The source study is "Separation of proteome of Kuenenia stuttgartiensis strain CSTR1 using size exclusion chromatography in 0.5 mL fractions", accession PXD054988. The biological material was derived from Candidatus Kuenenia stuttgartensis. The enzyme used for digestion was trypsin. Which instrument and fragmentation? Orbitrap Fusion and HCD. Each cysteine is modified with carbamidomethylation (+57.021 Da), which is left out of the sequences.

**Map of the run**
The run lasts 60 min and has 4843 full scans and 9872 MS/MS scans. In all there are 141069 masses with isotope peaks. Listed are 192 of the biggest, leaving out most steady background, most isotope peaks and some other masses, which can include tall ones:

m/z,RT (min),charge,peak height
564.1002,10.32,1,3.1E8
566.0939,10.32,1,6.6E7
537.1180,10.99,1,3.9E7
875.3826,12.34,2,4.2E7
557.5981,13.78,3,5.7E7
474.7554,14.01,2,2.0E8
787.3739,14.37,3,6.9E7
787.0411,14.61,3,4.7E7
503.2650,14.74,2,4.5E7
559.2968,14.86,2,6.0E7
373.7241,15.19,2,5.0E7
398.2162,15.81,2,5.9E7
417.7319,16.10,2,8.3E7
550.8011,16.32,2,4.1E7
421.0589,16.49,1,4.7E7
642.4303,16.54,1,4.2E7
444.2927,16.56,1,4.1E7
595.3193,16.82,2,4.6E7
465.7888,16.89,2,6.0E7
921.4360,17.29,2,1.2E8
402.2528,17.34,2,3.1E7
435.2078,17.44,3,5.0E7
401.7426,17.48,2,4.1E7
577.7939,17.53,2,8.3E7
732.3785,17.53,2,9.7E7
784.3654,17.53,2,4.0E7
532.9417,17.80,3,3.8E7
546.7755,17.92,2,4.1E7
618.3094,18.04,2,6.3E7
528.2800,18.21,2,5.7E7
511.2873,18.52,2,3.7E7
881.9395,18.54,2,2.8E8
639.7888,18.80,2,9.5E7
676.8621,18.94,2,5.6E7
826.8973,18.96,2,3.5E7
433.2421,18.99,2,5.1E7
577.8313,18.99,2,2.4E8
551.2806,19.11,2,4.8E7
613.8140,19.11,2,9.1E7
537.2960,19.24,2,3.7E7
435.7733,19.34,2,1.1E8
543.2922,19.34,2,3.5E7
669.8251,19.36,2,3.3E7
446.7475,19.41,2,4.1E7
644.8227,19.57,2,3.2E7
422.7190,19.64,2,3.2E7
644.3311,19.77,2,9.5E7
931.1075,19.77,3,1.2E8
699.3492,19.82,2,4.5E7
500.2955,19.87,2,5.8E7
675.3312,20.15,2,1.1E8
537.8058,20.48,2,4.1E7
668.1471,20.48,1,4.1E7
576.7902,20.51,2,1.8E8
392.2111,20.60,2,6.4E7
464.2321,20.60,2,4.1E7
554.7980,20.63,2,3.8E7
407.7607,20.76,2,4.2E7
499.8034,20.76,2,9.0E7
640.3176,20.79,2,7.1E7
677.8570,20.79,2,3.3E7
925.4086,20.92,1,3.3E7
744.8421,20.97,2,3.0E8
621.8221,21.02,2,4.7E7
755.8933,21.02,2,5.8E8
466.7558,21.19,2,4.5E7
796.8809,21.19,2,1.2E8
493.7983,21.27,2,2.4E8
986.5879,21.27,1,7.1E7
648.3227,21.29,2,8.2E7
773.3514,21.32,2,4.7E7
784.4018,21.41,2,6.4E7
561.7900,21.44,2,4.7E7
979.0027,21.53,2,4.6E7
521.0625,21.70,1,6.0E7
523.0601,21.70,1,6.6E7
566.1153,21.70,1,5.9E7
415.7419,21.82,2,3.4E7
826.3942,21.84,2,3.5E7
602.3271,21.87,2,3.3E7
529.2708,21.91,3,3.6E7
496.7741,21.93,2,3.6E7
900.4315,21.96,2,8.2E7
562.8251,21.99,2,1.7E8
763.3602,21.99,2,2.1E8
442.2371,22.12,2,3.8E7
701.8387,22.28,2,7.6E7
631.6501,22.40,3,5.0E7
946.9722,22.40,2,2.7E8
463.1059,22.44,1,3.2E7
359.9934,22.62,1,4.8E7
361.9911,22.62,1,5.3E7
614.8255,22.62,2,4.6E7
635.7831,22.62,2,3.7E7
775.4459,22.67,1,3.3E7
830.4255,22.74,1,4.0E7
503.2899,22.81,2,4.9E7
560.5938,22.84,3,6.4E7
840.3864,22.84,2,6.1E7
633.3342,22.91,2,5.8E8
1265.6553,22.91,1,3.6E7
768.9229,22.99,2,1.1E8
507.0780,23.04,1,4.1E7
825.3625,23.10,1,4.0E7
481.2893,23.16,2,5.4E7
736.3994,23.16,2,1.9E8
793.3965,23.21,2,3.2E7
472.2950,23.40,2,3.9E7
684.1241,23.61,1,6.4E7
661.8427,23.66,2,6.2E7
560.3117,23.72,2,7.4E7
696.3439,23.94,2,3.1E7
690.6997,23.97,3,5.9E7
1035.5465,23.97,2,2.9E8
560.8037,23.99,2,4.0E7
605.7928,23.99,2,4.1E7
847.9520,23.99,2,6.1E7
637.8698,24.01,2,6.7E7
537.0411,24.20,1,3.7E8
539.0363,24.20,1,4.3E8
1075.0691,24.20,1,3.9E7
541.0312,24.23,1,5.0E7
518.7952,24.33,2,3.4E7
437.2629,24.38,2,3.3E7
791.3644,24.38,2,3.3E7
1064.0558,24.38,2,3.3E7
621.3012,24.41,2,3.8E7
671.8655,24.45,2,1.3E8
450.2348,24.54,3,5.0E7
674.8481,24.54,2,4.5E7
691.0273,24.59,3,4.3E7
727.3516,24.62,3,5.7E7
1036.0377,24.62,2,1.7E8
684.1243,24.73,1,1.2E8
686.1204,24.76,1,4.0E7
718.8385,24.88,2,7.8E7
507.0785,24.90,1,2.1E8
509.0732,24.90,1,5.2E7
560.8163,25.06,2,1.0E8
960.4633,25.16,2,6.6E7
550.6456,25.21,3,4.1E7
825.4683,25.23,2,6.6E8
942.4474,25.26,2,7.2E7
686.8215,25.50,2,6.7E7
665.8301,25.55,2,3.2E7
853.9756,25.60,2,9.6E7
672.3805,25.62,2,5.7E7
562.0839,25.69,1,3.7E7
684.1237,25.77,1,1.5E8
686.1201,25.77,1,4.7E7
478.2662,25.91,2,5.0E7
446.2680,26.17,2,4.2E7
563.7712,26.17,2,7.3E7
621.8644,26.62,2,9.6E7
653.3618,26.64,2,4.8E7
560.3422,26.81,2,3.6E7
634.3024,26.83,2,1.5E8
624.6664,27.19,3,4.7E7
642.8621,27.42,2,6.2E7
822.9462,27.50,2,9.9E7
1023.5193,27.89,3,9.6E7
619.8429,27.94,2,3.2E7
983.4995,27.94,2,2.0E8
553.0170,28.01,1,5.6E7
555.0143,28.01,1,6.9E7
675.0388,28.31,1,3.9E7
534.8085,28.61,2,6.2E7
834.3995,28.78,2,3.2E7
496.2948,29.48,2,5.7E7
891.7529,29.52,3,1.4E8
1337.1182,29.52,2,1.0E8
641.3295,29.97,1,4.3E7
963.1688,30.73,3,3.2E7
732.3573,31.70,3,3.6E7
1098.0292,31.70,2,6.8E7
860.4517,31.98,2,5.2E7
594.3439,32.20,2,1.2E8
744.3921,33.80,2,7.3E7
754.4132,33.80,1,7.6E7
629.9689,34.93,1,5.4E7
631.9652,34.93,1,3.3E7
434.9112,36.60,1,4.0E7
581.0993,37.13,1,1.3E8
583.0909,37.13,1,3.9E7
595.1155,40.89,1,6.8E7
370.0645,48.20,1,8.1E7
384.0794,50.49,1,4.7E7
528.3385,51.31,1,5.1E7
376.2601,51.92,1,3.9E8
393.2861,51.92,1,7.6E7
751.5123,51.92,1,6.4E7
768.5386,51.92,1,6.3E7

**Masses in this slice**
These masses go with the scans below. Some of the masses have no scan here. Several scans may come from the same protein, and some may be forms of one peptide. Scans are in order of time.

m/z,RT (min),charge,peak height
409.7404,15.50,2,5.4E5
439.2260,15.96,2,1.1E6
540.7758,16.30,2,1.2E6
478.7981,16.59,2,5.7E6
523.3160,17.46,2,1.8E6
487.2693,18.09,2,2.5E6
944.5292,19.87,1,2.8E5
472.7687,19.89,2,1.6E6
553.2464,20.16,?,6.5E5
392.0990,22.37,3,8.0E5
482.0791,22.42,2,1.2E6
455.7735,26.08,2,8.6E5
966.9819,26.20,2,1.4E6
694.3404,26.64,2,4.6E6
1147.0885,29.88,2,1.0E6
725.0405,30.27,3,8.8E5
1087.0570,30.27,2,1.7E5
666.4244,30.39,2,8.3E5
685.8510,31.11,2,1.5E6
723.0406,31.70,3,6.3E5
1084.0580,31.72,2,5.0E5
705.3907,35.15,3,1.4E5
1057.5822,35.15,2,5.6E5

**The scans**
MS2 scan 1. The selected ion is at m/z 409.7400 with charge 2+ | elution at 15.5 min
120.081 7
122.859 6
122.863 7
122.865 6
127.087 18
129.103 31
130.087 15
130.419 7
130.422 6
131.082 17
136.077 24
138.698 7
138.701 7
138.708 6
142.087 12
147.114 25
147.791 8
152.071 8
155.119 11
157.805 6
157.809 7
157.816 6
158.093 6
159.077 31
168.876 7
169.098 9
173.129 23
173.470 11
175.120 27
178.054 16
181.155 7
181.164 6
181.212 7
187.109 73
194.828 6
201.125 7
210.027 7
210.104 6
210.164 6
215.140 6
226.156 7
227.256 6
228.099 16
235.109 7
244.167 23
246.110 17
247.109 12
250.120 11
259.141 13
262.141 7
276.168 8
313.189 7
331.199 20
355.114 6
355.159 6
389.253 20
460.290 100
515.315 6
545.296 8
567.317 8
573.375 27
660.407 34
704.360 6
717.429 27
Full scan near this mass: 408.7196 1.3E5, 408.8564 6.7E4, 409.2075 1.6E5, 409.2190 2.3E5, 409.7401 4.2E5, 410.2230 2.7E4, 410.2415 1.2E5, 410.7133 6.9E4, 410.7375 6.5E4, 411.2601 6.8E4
Possible peptides:
* TGSIAITR - almost certain
Annotation: 131.082 is a2; 158.093 is y1-NH3; 159.077 is b2; 175.120 is y1; 228.099 is b3-H2O; 246.110 is b3; 259.141 is y2-NH3; 276.168 is y2; 389.253 is y3; 460.290 is y4; 573.375 is y5; 660.407 is y6; 717.429 is y7

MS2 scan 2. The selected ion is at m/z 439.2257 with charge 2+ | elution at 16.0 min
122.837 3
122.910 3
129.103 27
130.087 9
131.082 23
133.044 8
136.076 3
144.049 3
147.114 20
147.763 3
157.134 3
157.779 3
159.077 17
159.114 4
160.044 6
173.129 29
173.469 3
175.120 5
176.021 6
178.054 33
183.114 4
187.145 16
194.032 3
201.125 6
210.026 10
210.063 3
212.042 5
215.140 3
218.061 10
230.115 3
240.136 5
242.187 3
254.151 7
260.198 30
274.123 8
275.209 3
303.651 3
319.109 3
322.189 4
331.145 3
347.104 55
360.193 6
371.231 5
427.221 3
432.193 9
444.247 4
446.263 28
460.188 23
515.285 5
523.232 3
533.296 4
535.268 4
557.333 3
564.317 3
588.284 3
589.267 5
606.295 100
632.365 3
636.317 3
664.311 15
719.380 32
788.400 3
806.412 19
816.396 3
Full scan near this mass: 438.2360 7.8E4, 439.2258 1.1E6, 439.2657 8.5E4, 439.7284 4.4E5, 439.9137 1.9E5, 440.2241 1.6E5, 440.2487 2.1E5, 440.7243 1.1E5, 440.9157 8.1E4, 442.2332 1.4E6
Possible peptides:
* ASICGEIK - almost certain
Annotation: 129.103 is y1-H2O; 130.087 is y1-NH3; 131.082 is a2; 133.044 is imm C(cam); 147.114 is y1; 159.077 is b2; 173.129 is SI-CO internal; 183.114 is SI-H2O internal; 201.125 is SI internal; 218.061 is CG internal; 242.187 is y2-H2O; 254.151 is b3-H2O; 260.198 is y2; 274.123 is IC internal; 303.651 is y5++; 331.145 is ICG internal; 347.104 is CGE internal; 360.193 is y6++; 371.231 is y3-H2O; 432.193 is b4; 446.263 is y4; 460.188 is ICGE internal; 588.284 is y5-H2O; 589.267 is y5-NH3; 606.295 is y5; 719.380 is y6; 788.400 is y7-H2O; 806.412 is y7

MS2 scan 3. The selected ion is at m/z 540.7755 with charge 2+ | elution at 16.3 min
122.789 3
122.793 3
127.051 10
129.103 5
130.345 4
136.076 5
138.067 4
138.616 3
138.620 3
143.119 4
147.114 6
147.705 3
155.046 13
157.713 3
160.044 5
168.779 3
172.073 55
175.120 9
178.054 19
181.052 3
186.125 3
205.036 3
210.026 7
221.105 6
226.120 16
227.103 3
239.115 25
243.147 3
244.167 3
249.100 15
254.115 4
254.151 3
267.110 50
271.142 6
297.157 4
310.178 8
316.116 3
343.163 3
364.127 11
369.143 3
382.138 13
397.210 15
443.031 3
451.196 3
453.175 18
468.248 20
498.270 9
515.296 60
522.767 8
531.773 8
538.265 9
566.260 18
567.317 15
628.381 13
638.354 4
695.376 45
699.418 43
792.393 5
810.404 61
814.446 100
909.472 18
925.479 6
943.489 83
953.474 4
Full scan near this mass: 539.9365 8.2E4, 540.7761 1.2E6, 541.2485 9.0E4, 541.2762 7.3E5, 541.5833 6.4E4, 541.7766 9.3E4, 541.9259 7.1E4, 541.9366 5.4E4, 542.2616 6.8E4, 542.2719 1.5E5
Possible peptides:
* HEDALPGVSR - almost certain
Annotation: 175.120 is y1; 239.115 is a2; 249.100 is b2-H2O; 254.151 is PGV internal; 267.110 is b2; 316.116 is EDA internal; 364.127 is b3-H2O; 382.138 is b3; 397.210 is DALP internal; 453.175 is b4; 498.270 is y5-NH3; 515.296 is y5; 531.773 is prec-H2O++; 538.265 is a5; 566.260 is b5; 628.381 is y6; 699.418 is y7; 814.446 is y8; 925.479 is y9-H2O; 943.489 is y9

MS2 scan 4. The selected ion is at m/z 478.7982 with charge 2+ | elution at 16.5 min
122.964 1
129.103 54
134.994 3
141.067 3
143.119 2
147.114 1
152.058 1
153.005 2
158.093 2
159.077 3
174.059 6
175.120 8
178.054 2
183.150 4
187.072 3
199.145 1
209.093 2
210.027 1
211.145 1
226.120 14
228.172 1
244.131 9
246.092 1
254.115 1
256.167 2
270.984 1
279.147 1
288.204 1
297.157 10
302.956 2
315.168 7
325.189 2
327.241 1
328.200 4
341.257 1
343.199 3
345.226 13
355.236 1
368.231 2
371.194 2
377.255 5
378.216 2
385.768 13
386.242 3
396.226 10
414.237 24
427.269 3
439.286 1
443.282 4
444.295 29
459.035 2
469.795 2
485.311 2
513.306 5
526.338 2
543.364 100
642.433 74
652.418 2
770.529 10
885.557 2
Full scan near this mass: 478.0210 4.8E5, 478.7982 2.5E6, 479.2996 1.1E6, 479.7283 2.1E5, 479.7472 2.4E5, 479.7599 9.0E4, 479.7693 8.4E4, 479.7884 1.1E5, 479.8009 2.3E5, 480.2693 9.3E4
Possible peptides:
* GKIDVVGLR - more likely than not
Annotation: 158.093 is y1-NH3; 175.120 is y1; 199.145 is VV internal; 256.167 is VVG internal; 288.204 is y2; 328.200 is y3-NH3; 345.226 is y3; 371.194 is DVVG internal; 386.242 is y7++; 396.226 is b4-H2O; 414.237 is b4; 427.269 is y4-NH3; 444.295 is y4; 469.795 is prec-H2O++; 485.311 is a5; 513.306 is b5; 526.338 is y5-NH3; 543.364 is y5

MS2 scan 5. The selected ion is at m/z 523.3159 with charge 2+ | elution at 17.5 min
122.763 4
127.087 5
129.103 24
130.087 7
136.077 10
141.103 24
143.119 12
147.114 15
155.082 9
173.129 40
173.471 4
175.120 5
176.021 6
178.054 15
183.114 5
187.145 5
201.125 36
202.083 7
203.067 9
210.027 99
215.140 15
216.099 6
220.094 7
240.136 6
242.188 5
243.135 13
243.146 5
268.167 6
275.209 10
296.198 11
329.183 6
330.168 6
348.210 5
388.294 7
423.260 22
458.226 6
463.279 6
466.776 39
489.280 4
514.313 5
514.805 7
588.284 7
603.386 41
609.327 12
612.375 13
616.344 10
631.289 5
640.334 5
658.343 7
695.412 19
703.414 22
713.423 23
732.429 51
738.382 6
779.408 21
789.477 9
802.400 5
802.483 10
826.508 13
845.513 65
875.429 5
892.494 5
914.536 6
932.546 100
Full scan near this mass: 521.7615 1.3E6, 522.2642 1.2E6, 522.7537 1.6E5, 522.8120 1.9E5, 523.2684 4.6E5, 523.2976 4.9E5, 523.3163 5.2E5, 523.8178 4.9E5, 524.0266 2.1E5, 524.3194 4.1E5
Possible peptides:
* ISLESQLKK - almost certain
Annotation: 129.103 is y1-H2O; 130.087 is y1-NH3; 147.114 is y1; 173.129 is a2; 183.114 is b2-H2O; 201.125 is b2; 215.140 is LE-CO internal; 216.099 is SQ internal; 242.188 is LK internal; 243.135 is LE internal; 275.209 is y2; 296.198 is b3-H2O; 329.183 is SQL internal; 330.168 is SLE internal; 388.294 is y3; 423.260 is y7++; 458.226 is LESQ internal; 466.776 is y8++; 514.313 is prec-H2O++; 514.805 is prec-NH3++; 603.386 is y5; 640.334 is b6-H2O; 658.343 is b6; 732.429 is y6; 845.513 is y7; 914.536 is y8-H2O; 932.546 is y8

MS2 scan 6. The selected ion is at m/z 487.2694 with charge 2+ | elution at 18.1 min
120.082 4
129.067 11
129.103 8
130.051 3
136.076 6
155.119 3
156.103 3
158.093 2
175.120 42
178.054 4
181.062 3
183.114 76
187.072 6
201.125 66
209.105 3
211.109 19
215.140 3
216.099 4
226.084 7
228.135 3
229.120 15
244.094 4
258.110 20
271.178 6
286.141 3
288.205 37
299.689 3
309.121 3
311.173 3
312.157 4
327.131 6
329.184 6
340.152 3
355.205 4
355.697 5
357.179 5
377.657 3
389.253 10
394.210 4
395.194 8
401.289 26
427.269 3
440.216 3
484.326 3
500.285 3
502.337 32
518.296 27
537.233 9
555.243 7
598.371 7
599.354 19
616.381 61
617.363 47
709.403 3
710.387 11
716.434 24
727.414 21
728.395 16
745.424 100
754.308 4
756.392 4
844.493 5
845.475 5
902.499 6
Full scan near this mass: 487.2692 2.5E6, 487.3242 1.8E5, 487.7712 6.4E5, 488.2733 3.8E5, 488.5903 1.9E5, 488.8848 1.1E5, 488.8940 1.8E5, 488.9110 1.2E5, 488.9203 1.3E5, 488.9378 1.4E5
Possible peptides:
* AGEVVETLR - almost certain
Annotation: 129.067 is b2; 158.093 is y1-NH3; 175.120 is y1; 258.110 is b3; 271.178 is y2-NH3; 286.141 is GEV internal; 288.205 is y2; 329.184 is a4; 357.179 is b4; 389.253 is y3; 500.285 is y4-H2O; 518.296 is y4; 599.354 is y5-H2O; 617.363 is y5; 716.434 is y6; 845.475 is y7; 902.499 is y8
Another precursor seems to contribute: EVENTLIR, 2+, precursor 487.27. Ions: 229.120 is b2; 401.289 is y3; 502.337 is y4; 616.381 is y5; 745.424 is y6; 844.493 is y7

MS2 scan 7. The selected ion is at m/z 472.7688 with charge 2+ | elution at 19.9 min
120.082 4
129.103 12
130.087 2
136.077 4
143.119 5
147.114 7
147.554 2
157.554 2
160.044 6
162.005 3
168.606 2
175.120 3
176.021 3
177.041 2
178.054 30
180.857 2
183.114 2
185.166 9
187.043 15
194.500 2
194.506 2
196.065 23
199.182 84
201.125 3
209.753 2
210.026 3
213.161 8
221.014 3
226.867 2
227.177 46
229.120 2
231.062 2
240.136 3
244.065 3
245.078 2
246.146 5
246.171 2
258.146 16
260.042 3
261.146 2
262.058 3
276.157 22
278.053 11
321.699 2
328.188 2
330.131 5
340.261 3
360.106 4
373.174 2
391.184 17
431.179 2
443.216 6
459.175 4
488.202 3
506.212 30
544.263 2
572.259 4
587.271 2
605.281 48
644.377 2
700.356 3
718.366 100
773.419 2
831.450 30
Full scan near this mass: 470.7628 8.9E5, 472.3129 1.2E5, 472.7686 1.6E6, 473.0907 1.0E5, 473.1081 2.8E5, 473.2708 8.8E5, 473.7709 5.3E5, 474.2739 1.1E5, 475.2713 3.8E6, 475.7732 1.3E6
Possible peptides:
* ILIVDDEK - almost certain
Annotation: 129.103 is y1-H2O; 130.087 is y1-NH3; 147.114 is y1; 185.166 is IV-CO internal; 199.182 is a2; 213.161 is IV internal; 227.177 is b2; 231.062 is DD internal; 245.078 is DE internal; 258.146 is y2-H2O; 276.157 is y2; 328.188 is IVD internal; 330.131 is VDD internal; 340.261 is b3; 360.106 is DDE internal; 373.174 is y3-H2O; 391.184 is y3; 443.216 is IVDD internal; 459.175 is VDDE internal; 488.202 is y4-H2O; 506.212 is y4; 587.271 is y5-H2O; 605.281 is y5; 700.356 is y6-H2O; 718.366 is y6; 831.450 is y7

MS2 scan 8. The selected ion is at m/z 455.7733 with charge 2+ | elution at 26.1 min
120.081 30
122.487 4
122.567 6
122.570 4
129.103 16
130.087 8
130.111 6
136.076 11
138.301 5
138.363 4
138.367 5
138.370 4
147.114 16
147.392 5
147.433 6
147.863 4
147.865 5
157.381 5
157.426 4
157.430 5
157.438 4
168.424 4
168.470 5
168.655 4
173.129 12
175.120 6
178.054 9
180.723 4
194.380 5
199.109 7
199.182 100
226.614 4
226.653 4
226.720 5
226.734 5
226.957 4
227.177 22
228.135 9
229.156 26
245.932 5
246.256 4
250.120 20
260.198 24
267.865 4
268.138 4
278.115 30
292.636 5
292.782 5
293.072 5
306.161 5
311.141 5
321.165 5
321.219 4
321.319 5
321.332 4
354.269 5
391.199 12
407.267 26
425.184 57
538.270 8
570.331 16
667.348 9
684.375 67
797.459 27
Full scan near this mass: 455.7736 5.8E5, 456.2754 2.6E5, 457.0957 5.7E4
Possible peptides:
* LINYFLK - almost certain
Annotation: 120.081 is imm F; 129.103 is y1-H2O; 130.087 is y1-NH3; 136.076 is imm Y; 147.114 is y1; 199.182 is a2; 227.177 is b2; 228.135 is IN internal; 250.120 is NY-CO internal; 260.198 is y2; 278.115 is NY internal; 311.141 is YF internal; 391.199 is INY internal; 407.267 is y3; 425.184 is NYF internal; 538.270 is INYF internal; 570.331 is y4; 667.348 is y5-NH3; 684.375 is y5; 797.459 is y6

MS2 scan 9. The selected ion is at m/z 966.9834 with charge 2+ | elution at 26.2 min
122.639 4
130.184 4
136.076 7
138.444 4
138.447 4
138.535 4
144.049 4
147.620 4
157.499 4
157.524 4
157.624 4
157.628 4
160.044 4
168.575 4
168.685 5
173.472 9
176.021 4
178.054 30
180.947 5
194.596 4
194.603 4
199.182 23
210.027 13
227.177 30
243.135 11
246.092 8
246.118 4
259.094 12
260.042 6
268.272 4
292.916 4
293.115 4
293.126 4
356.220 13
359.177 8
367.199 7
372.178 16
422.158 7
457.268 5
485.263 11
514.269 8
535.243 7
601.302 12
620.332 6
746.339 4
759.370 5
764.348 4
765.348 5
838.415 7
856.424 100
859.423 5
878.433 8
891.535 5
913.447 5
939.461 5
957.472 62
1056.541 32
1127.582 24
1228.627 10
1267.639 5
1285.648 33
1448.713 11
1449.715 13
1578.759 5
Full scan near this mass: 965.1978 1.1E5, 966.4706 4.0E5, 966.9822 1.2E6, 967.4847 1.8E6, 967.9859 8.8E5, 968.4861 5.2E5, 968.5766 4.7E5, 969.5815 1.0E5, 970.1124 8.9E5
Possible peptides:
* ILEEYGTAVTPGTSFGYK - almost certain
Annotation: 136.076 is imm Y; 199.182 is a2; 227.177 is b2; 243.135 is LE internal; 259.094 is EE internal; 293.115 is EY internal; 356.220 is b3; 367.199 is y3; 372.178 is LEE internal; 422.158 is EEY internal; 457.268 is a4; 485.263 is b4; 514.269 is y4; 535.243 is LEEY internal; 601.302 is y5; 759.370 is y7; 838.415 is y8-H2O; 856.424 is y8; 859.423 is b8-H2O; 939.461 is y9-H2O; 957.472 is y9; 1056.541 is y10; 1127.582 is y11; 1228.627 is y12; 1267.639 is y13-H2O; 1285.648 is y13; 1448.713 is y14; 1449.715 is y14 13C

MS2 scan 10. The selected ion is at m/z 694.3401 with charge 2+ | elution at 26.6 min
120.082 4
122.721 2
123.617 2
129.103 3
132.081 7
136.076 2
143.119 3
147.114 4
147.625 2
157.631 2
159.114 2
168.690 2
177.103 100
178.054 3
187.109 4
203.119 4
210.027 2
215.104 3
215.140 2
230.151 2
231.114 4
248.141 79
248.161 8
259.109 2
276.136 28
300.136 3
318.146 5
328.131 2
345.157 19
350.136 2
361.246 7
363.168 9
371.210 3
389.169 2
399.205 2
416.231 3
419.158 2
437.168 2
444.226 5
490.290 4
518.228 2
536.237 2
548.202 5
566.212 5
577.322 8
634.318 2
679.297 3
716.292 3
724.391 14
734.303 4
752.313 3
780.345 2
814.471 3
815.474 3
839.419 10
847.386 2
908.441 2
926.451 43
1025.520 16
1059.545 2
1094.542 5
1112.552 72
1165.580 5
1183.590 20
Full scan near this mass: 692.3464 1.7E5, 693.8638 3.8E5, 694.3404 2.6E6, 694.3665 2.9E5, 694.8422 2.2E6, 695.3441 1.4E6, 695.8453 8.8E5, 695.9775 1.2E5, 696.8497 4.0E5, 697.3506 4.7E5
Possible peptides: unassigned

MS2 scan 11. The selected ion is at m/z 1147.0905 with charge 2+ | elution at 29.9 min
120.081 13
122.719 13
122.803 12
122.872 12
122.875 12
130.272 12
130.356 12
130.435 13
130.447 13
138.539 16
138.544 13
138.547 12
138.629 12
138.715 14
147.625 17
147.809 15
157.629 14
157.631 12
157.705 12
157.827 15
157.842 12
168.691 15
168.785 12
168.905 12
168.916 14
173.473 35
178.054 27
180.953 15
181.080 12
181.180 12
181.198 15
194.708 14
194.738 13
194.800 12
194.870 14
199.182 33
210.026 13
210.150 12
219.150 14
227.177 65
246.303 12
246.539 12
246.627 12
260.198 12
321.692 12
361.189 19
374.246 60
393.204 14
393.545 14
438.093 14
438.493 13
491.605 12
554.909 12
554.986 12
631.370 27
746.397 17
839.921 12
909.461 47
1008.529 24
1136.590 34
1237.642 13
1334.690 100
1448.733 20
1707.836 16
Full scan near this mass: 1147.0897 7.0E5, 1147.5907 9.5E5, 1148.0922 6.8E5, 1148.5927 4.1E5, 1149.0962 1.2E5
Possible peptides:
* IIFVNSGNNPTGAVYDEELLK - almost certain
Annotation: 120.081 is imm F; 199.182 is a2; 227.177 is b2; 260.198 is y2; 361.189 is FVN internal; 374.246 is b3; 631.370 is y5; 746.397 is y6; 909.461 is y7; 1008.529 is y8; 1136.590 is y10; 1237.642 is y11; 1334.690 is y12; 1448.733 is y13

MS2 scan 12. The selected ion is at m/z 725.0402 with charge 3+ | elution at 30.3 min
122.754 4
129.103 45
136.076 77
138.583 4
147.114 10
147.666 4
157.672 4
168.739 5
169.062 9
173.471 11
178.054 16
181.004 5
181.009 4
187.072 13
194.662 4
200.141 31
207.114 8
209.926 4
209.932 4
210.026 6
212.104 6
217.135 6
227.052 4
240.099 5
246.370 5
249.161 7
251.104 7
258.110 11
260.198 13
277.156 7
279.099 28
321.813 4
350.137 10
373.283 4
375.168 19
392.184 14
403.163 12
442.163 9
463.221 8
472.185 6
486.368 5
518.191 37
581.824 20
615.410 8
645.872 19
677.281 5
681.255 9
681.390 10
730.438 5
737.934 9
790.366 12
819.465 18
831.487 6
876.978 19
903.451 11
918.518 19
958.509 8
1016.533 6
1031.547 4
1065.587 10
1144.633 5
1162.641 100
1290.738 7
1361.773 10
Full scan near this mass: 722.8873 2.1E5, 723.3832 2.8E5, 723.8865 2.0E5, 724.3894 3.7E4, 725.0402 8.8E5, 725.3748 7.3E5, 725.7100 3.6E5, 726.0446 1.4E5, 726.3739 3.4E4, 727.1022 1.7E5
Possible peptides:
* EGAYDYIAKPFSTDELIIK - almost certain
Annotation: 129.103 is y1-H2O; 136.076 is imm Y; 147.114 is y1; 169.062 is b2-H2O; 187.072 is b2; 200.141 is AK internal; 240.099 is b3-H2O; 249.161 is YI-CO internal; 251.104 is YD-CO internal; 258.110 is b3; 260.198 is y2; 277.156 is YI internal; 279.099 is YD internal; 350.137 is AYD internal; 373.283 is y3; 392.184 is DYI internal; 403.163 is b4-H2O; 442.163 is YDY internal; 463.221 is DYIA internal; 486.368 is y4; 518.191 is b5-H2O; 581.824 is y10++; 615.410 is y5; 645.872 is y11++; 677.281 is PFSTDE internal; 681.255 is b6-H2O; 681.390 is y12++; 730.438 is y6; 737.934 is y13++; 819.465 is y14++; 831.487 is y7; 876.978 is y15++; 918.518 is y8; 958.509 is y16++; 1065.587 is y9; 1144.633 is y10-H2O; 1162.641 is y10; 1290.738 is y11; 1361.773 is y12

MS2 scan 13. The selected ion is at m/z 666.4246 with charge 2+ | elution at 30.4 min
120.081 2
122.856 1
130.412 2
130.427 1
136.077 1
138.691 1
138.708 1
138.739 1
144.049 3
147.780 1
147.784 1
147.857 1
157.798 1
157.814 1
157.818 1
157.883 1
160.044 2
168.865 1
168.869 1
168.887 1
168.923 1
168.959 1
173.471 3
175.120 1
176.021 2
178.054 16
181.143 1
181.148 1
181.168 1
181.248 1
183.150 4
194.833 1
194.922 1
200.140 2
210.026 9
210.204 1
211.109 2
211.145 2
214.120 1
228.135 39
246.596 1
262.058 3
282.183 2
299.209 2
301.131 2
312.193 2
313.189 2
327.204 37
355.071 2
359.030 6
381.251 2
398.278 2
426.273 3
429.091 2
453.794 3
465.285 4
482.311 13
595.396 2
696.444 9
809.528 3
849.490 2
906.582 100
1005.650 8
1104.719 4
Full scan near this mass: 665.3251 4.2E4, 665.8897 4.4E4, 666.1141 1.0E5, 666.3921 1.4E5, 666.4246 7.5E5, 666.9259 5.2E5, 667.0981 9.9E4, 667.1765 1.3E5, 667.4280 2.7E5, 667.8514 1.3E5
Possible peptides:
* LNVVPITIPPLR - almost certain
Annotation: 175.120 is y1; 183.150 is PI-CO internal; 200.140 is a2; 211.109 is b2-NH3; 211.145 is PI internal; 214.120 is NV internal; 228.135 is b2; 299.209 is a3; 312.193 is PIT internal; 313.189 is NVV internal; 327.204 is b3; 398.278 is a4; 426.273 is b4; 453.794 is y8++; 465.285 is y4-NH3; 482.311 is y4; 595.396 is y5; 696.444 is y6; 809.528 is y7; 906.582 is y8; 1005.650 is y9; 1104.719 is y10

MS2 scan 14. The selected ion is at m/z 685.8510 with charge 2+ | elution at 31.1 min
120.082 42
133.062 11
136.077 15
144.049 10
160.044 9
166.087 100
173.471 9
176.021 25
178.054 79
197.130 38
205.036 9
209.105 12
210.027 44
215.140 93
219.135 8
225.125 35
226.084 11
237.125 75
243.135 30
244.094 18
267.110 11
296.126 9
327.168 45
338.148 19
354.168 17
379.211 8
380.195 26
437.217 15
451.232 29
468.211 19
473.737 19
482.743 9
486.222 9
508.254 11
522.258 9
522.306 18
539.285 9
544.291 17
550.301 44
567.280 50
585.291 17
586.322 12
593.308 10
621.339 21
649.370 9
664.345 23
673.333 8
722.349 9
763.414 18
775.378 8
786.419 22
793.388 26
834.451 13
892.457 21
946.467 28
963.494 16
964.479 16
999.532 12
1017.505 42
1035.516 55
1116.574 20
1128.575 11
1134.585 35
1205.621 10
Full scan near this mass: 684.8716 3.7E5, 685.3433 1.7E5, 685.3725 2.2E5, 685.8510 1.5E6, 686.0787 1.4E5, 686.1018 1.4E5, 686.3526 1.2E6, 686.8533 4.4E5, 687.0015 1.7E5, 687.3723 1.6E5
Possible peptides:
* ELENVIEHAVAF - almost certain
Annotation: 120.082 is imm F; 166.087 is y1; 209.105 is HA internal; 215.140 is a2; 225.125 is b2-H2O; 226.084 is EN-H2O internal; 237.125 is y2; 243.135 is b2; 244.094 is EN internal; 267.110 is EH internal; 338.148 is EHA internal; 354.168 is b3-H2O; 379.211 is HAVA internal; 380.195 is IEH internal; 437.217 is EHAV internal; 451.232 is IEHA internal; 468.211 is b4-H2O; 473.737 is b8-H2O++; 482.743 is b8++; 486.222 is b4; 544.291 is y5; 567.280 is b5-H2O; 585.291 is b5; 621.339 is y11++; 673.333 is y6; 786.419 is y7; 946.467 is b8-H2O; 964.479 is b8; 999.532 is y9; 1017.505 is b9-H2O; 1035.516 is b9; 1116.574 is b10-H2O; 1128.575 is y10; 1134.585 is b10; 1205.621 is b11

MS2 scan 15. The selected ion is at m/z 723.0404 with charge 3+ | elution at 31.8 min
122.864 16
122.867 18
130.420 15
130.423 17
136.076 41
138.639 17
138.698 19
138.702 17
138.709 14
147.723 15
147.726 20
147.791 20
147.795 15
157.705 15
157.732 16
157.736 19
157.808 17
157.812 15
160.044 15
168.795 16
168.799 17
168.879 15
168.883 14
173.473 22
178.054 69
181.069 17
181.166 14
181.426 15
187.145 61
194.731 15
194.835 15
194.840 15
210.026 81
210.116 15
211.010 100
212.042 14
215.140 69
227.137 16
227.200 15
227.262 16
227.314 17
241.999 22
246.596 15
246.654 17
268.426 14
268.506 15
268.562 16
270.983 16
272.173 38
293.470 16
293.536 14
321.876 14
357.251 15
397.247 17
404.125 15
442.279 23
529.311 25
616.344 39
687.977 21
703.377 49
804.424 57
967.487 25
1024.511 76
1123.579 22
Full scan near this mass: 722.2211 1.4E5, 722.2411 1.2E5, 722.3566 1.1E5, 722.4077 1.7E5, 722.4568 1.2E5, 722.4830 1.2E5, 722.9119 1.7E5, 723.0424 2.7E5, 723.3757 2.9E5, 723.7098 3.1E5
Possible peptides:
* TIISLLNCEVGYTSSSGLPR - almost certain
Annotation: 136.076 is imm Y; 187.145 is a2; 215.140 is b2; 272.173 is y2; 397.247 is b4-H2O; 404.125 is NCE internal; 442.279 is y4; 529.311 is y5; 616.344 is y6; 703.377 is y7; 804.424 is y8; 967.487 is y9; 1024.511 is y10; 1123.579 is y11

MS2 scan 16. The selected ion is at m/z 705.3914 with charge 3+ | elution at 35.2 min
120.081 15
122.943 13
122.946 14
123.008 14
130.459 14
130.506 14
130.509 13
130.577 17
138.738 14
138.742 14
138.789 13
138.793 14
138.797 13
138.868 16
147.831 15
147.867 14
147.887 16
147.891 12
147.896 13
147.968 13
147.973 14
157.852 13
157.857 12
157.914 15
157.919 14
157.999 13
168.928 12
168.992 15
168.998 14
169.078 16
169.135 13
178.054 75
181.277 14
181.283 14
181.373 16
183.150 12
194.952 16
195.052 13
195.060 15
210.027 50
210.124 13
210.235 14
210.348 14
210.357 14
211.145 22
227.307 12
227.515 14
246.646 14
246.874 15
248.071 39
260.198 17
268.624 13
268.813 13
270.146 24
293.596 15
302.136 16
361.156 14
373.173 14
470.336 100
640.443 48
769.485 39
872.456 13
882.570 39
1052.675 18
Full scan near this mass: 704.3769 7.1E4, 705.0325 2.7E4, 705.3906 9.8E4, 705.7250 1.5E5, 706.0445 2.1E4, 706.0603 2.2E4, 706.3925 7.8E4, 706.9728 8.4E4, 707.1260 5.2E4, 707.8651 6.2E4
Possible peptides:
* SCLPVFTQEGILEGIPIIK - highly likely
Annotation: 120.081 is imm F; 248.071 is b2; 260.198 is y2; 361.156 is b3; 470.336 is y4; 640.443 is y6; 769.485 is y7; 882.570 is y8; 1052.675 is y10

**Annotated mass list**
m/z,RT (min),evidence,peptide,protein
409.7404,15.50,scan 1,TGSIAITR,ilvN
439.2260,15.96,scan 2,ASICGEIK,Putative aspartate transaminase (A0A6G7GXV2)
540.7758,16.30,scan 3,HEDALPGVSR,atoC
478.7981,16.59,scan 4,GKIDVVGLR (uncertain),-
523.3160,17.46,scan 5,ISLESQLKK,atoC
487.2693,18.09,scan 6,AGEVVETLR,atpA
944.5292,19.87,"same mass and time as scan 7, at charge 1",ILIVDDEK,atoC
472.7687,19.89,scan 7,ILIVDDEK,atoC
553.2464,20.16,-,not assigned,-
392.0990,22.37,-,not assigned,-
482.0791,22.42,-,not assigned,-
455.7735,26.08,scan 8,LINYFLK,atoC
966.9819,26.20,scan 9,ILEEYGTAVTPGTSFGYK,Putative aspartate transaminase (A0A6G7GXV2)
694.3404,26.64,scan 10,not assigned,-
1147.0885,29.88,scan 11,IIFVNSGNNPTGAVYDEELLK,Putative aspartate transaminase (A0A6G7GXV2)
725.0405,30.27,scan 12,EGAYDYIAKPFSTDELIIK,atoC
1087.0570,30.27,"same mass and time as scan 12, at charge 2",EGAYDYIAKPFSTDELIIK,atoC
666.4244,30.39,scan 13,LNVVPITIPPLR,atoC
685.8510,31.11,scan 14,ELENVIEHAVAF,atoC
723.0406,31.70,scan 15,TIISLLNCEVGYTSSSGLPR,Putative aspartate transaminase (A0A6G7GXV2)
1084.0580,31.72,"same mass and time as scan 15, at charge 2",TIISLLNCEVGYTSSSGLPR,Putative aspartate transaminase (A0A6G7GXV2)
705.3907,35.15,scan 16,SCLPVFTQEGILEGIPIIK,Putative aspartate transaminase (A0A6G7GXV2)
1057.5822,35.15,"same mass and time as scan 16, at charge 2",SCLPVFTQEGILEGIPIIK,Putative aspartate transaminase (A0A6G7GXV2)

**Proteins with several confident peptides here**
- Scans 2, 9, 11, 15 and 16: 5 peptides of Putative aspartate transaminase (KsCSTR_47660, A0A6G7GXV2, Kuenenia stuttgartiensis). These scans cover residues 59-78, 172-192, 270-288, 344-361 and 366-373 of its 399 residues.
- Scans 3, 5, 7, 8, 12, 13 and 14: 7 peptides of Acetoacetate metabolism regulatory protein AtoC (atoC, Q1PXP1, Kuenenia stuttgartiensis). These scans cover residues 5-12, 16-24, 95-113, 304-315, 324-330, 336-345 and 362-373 of its 455 residues.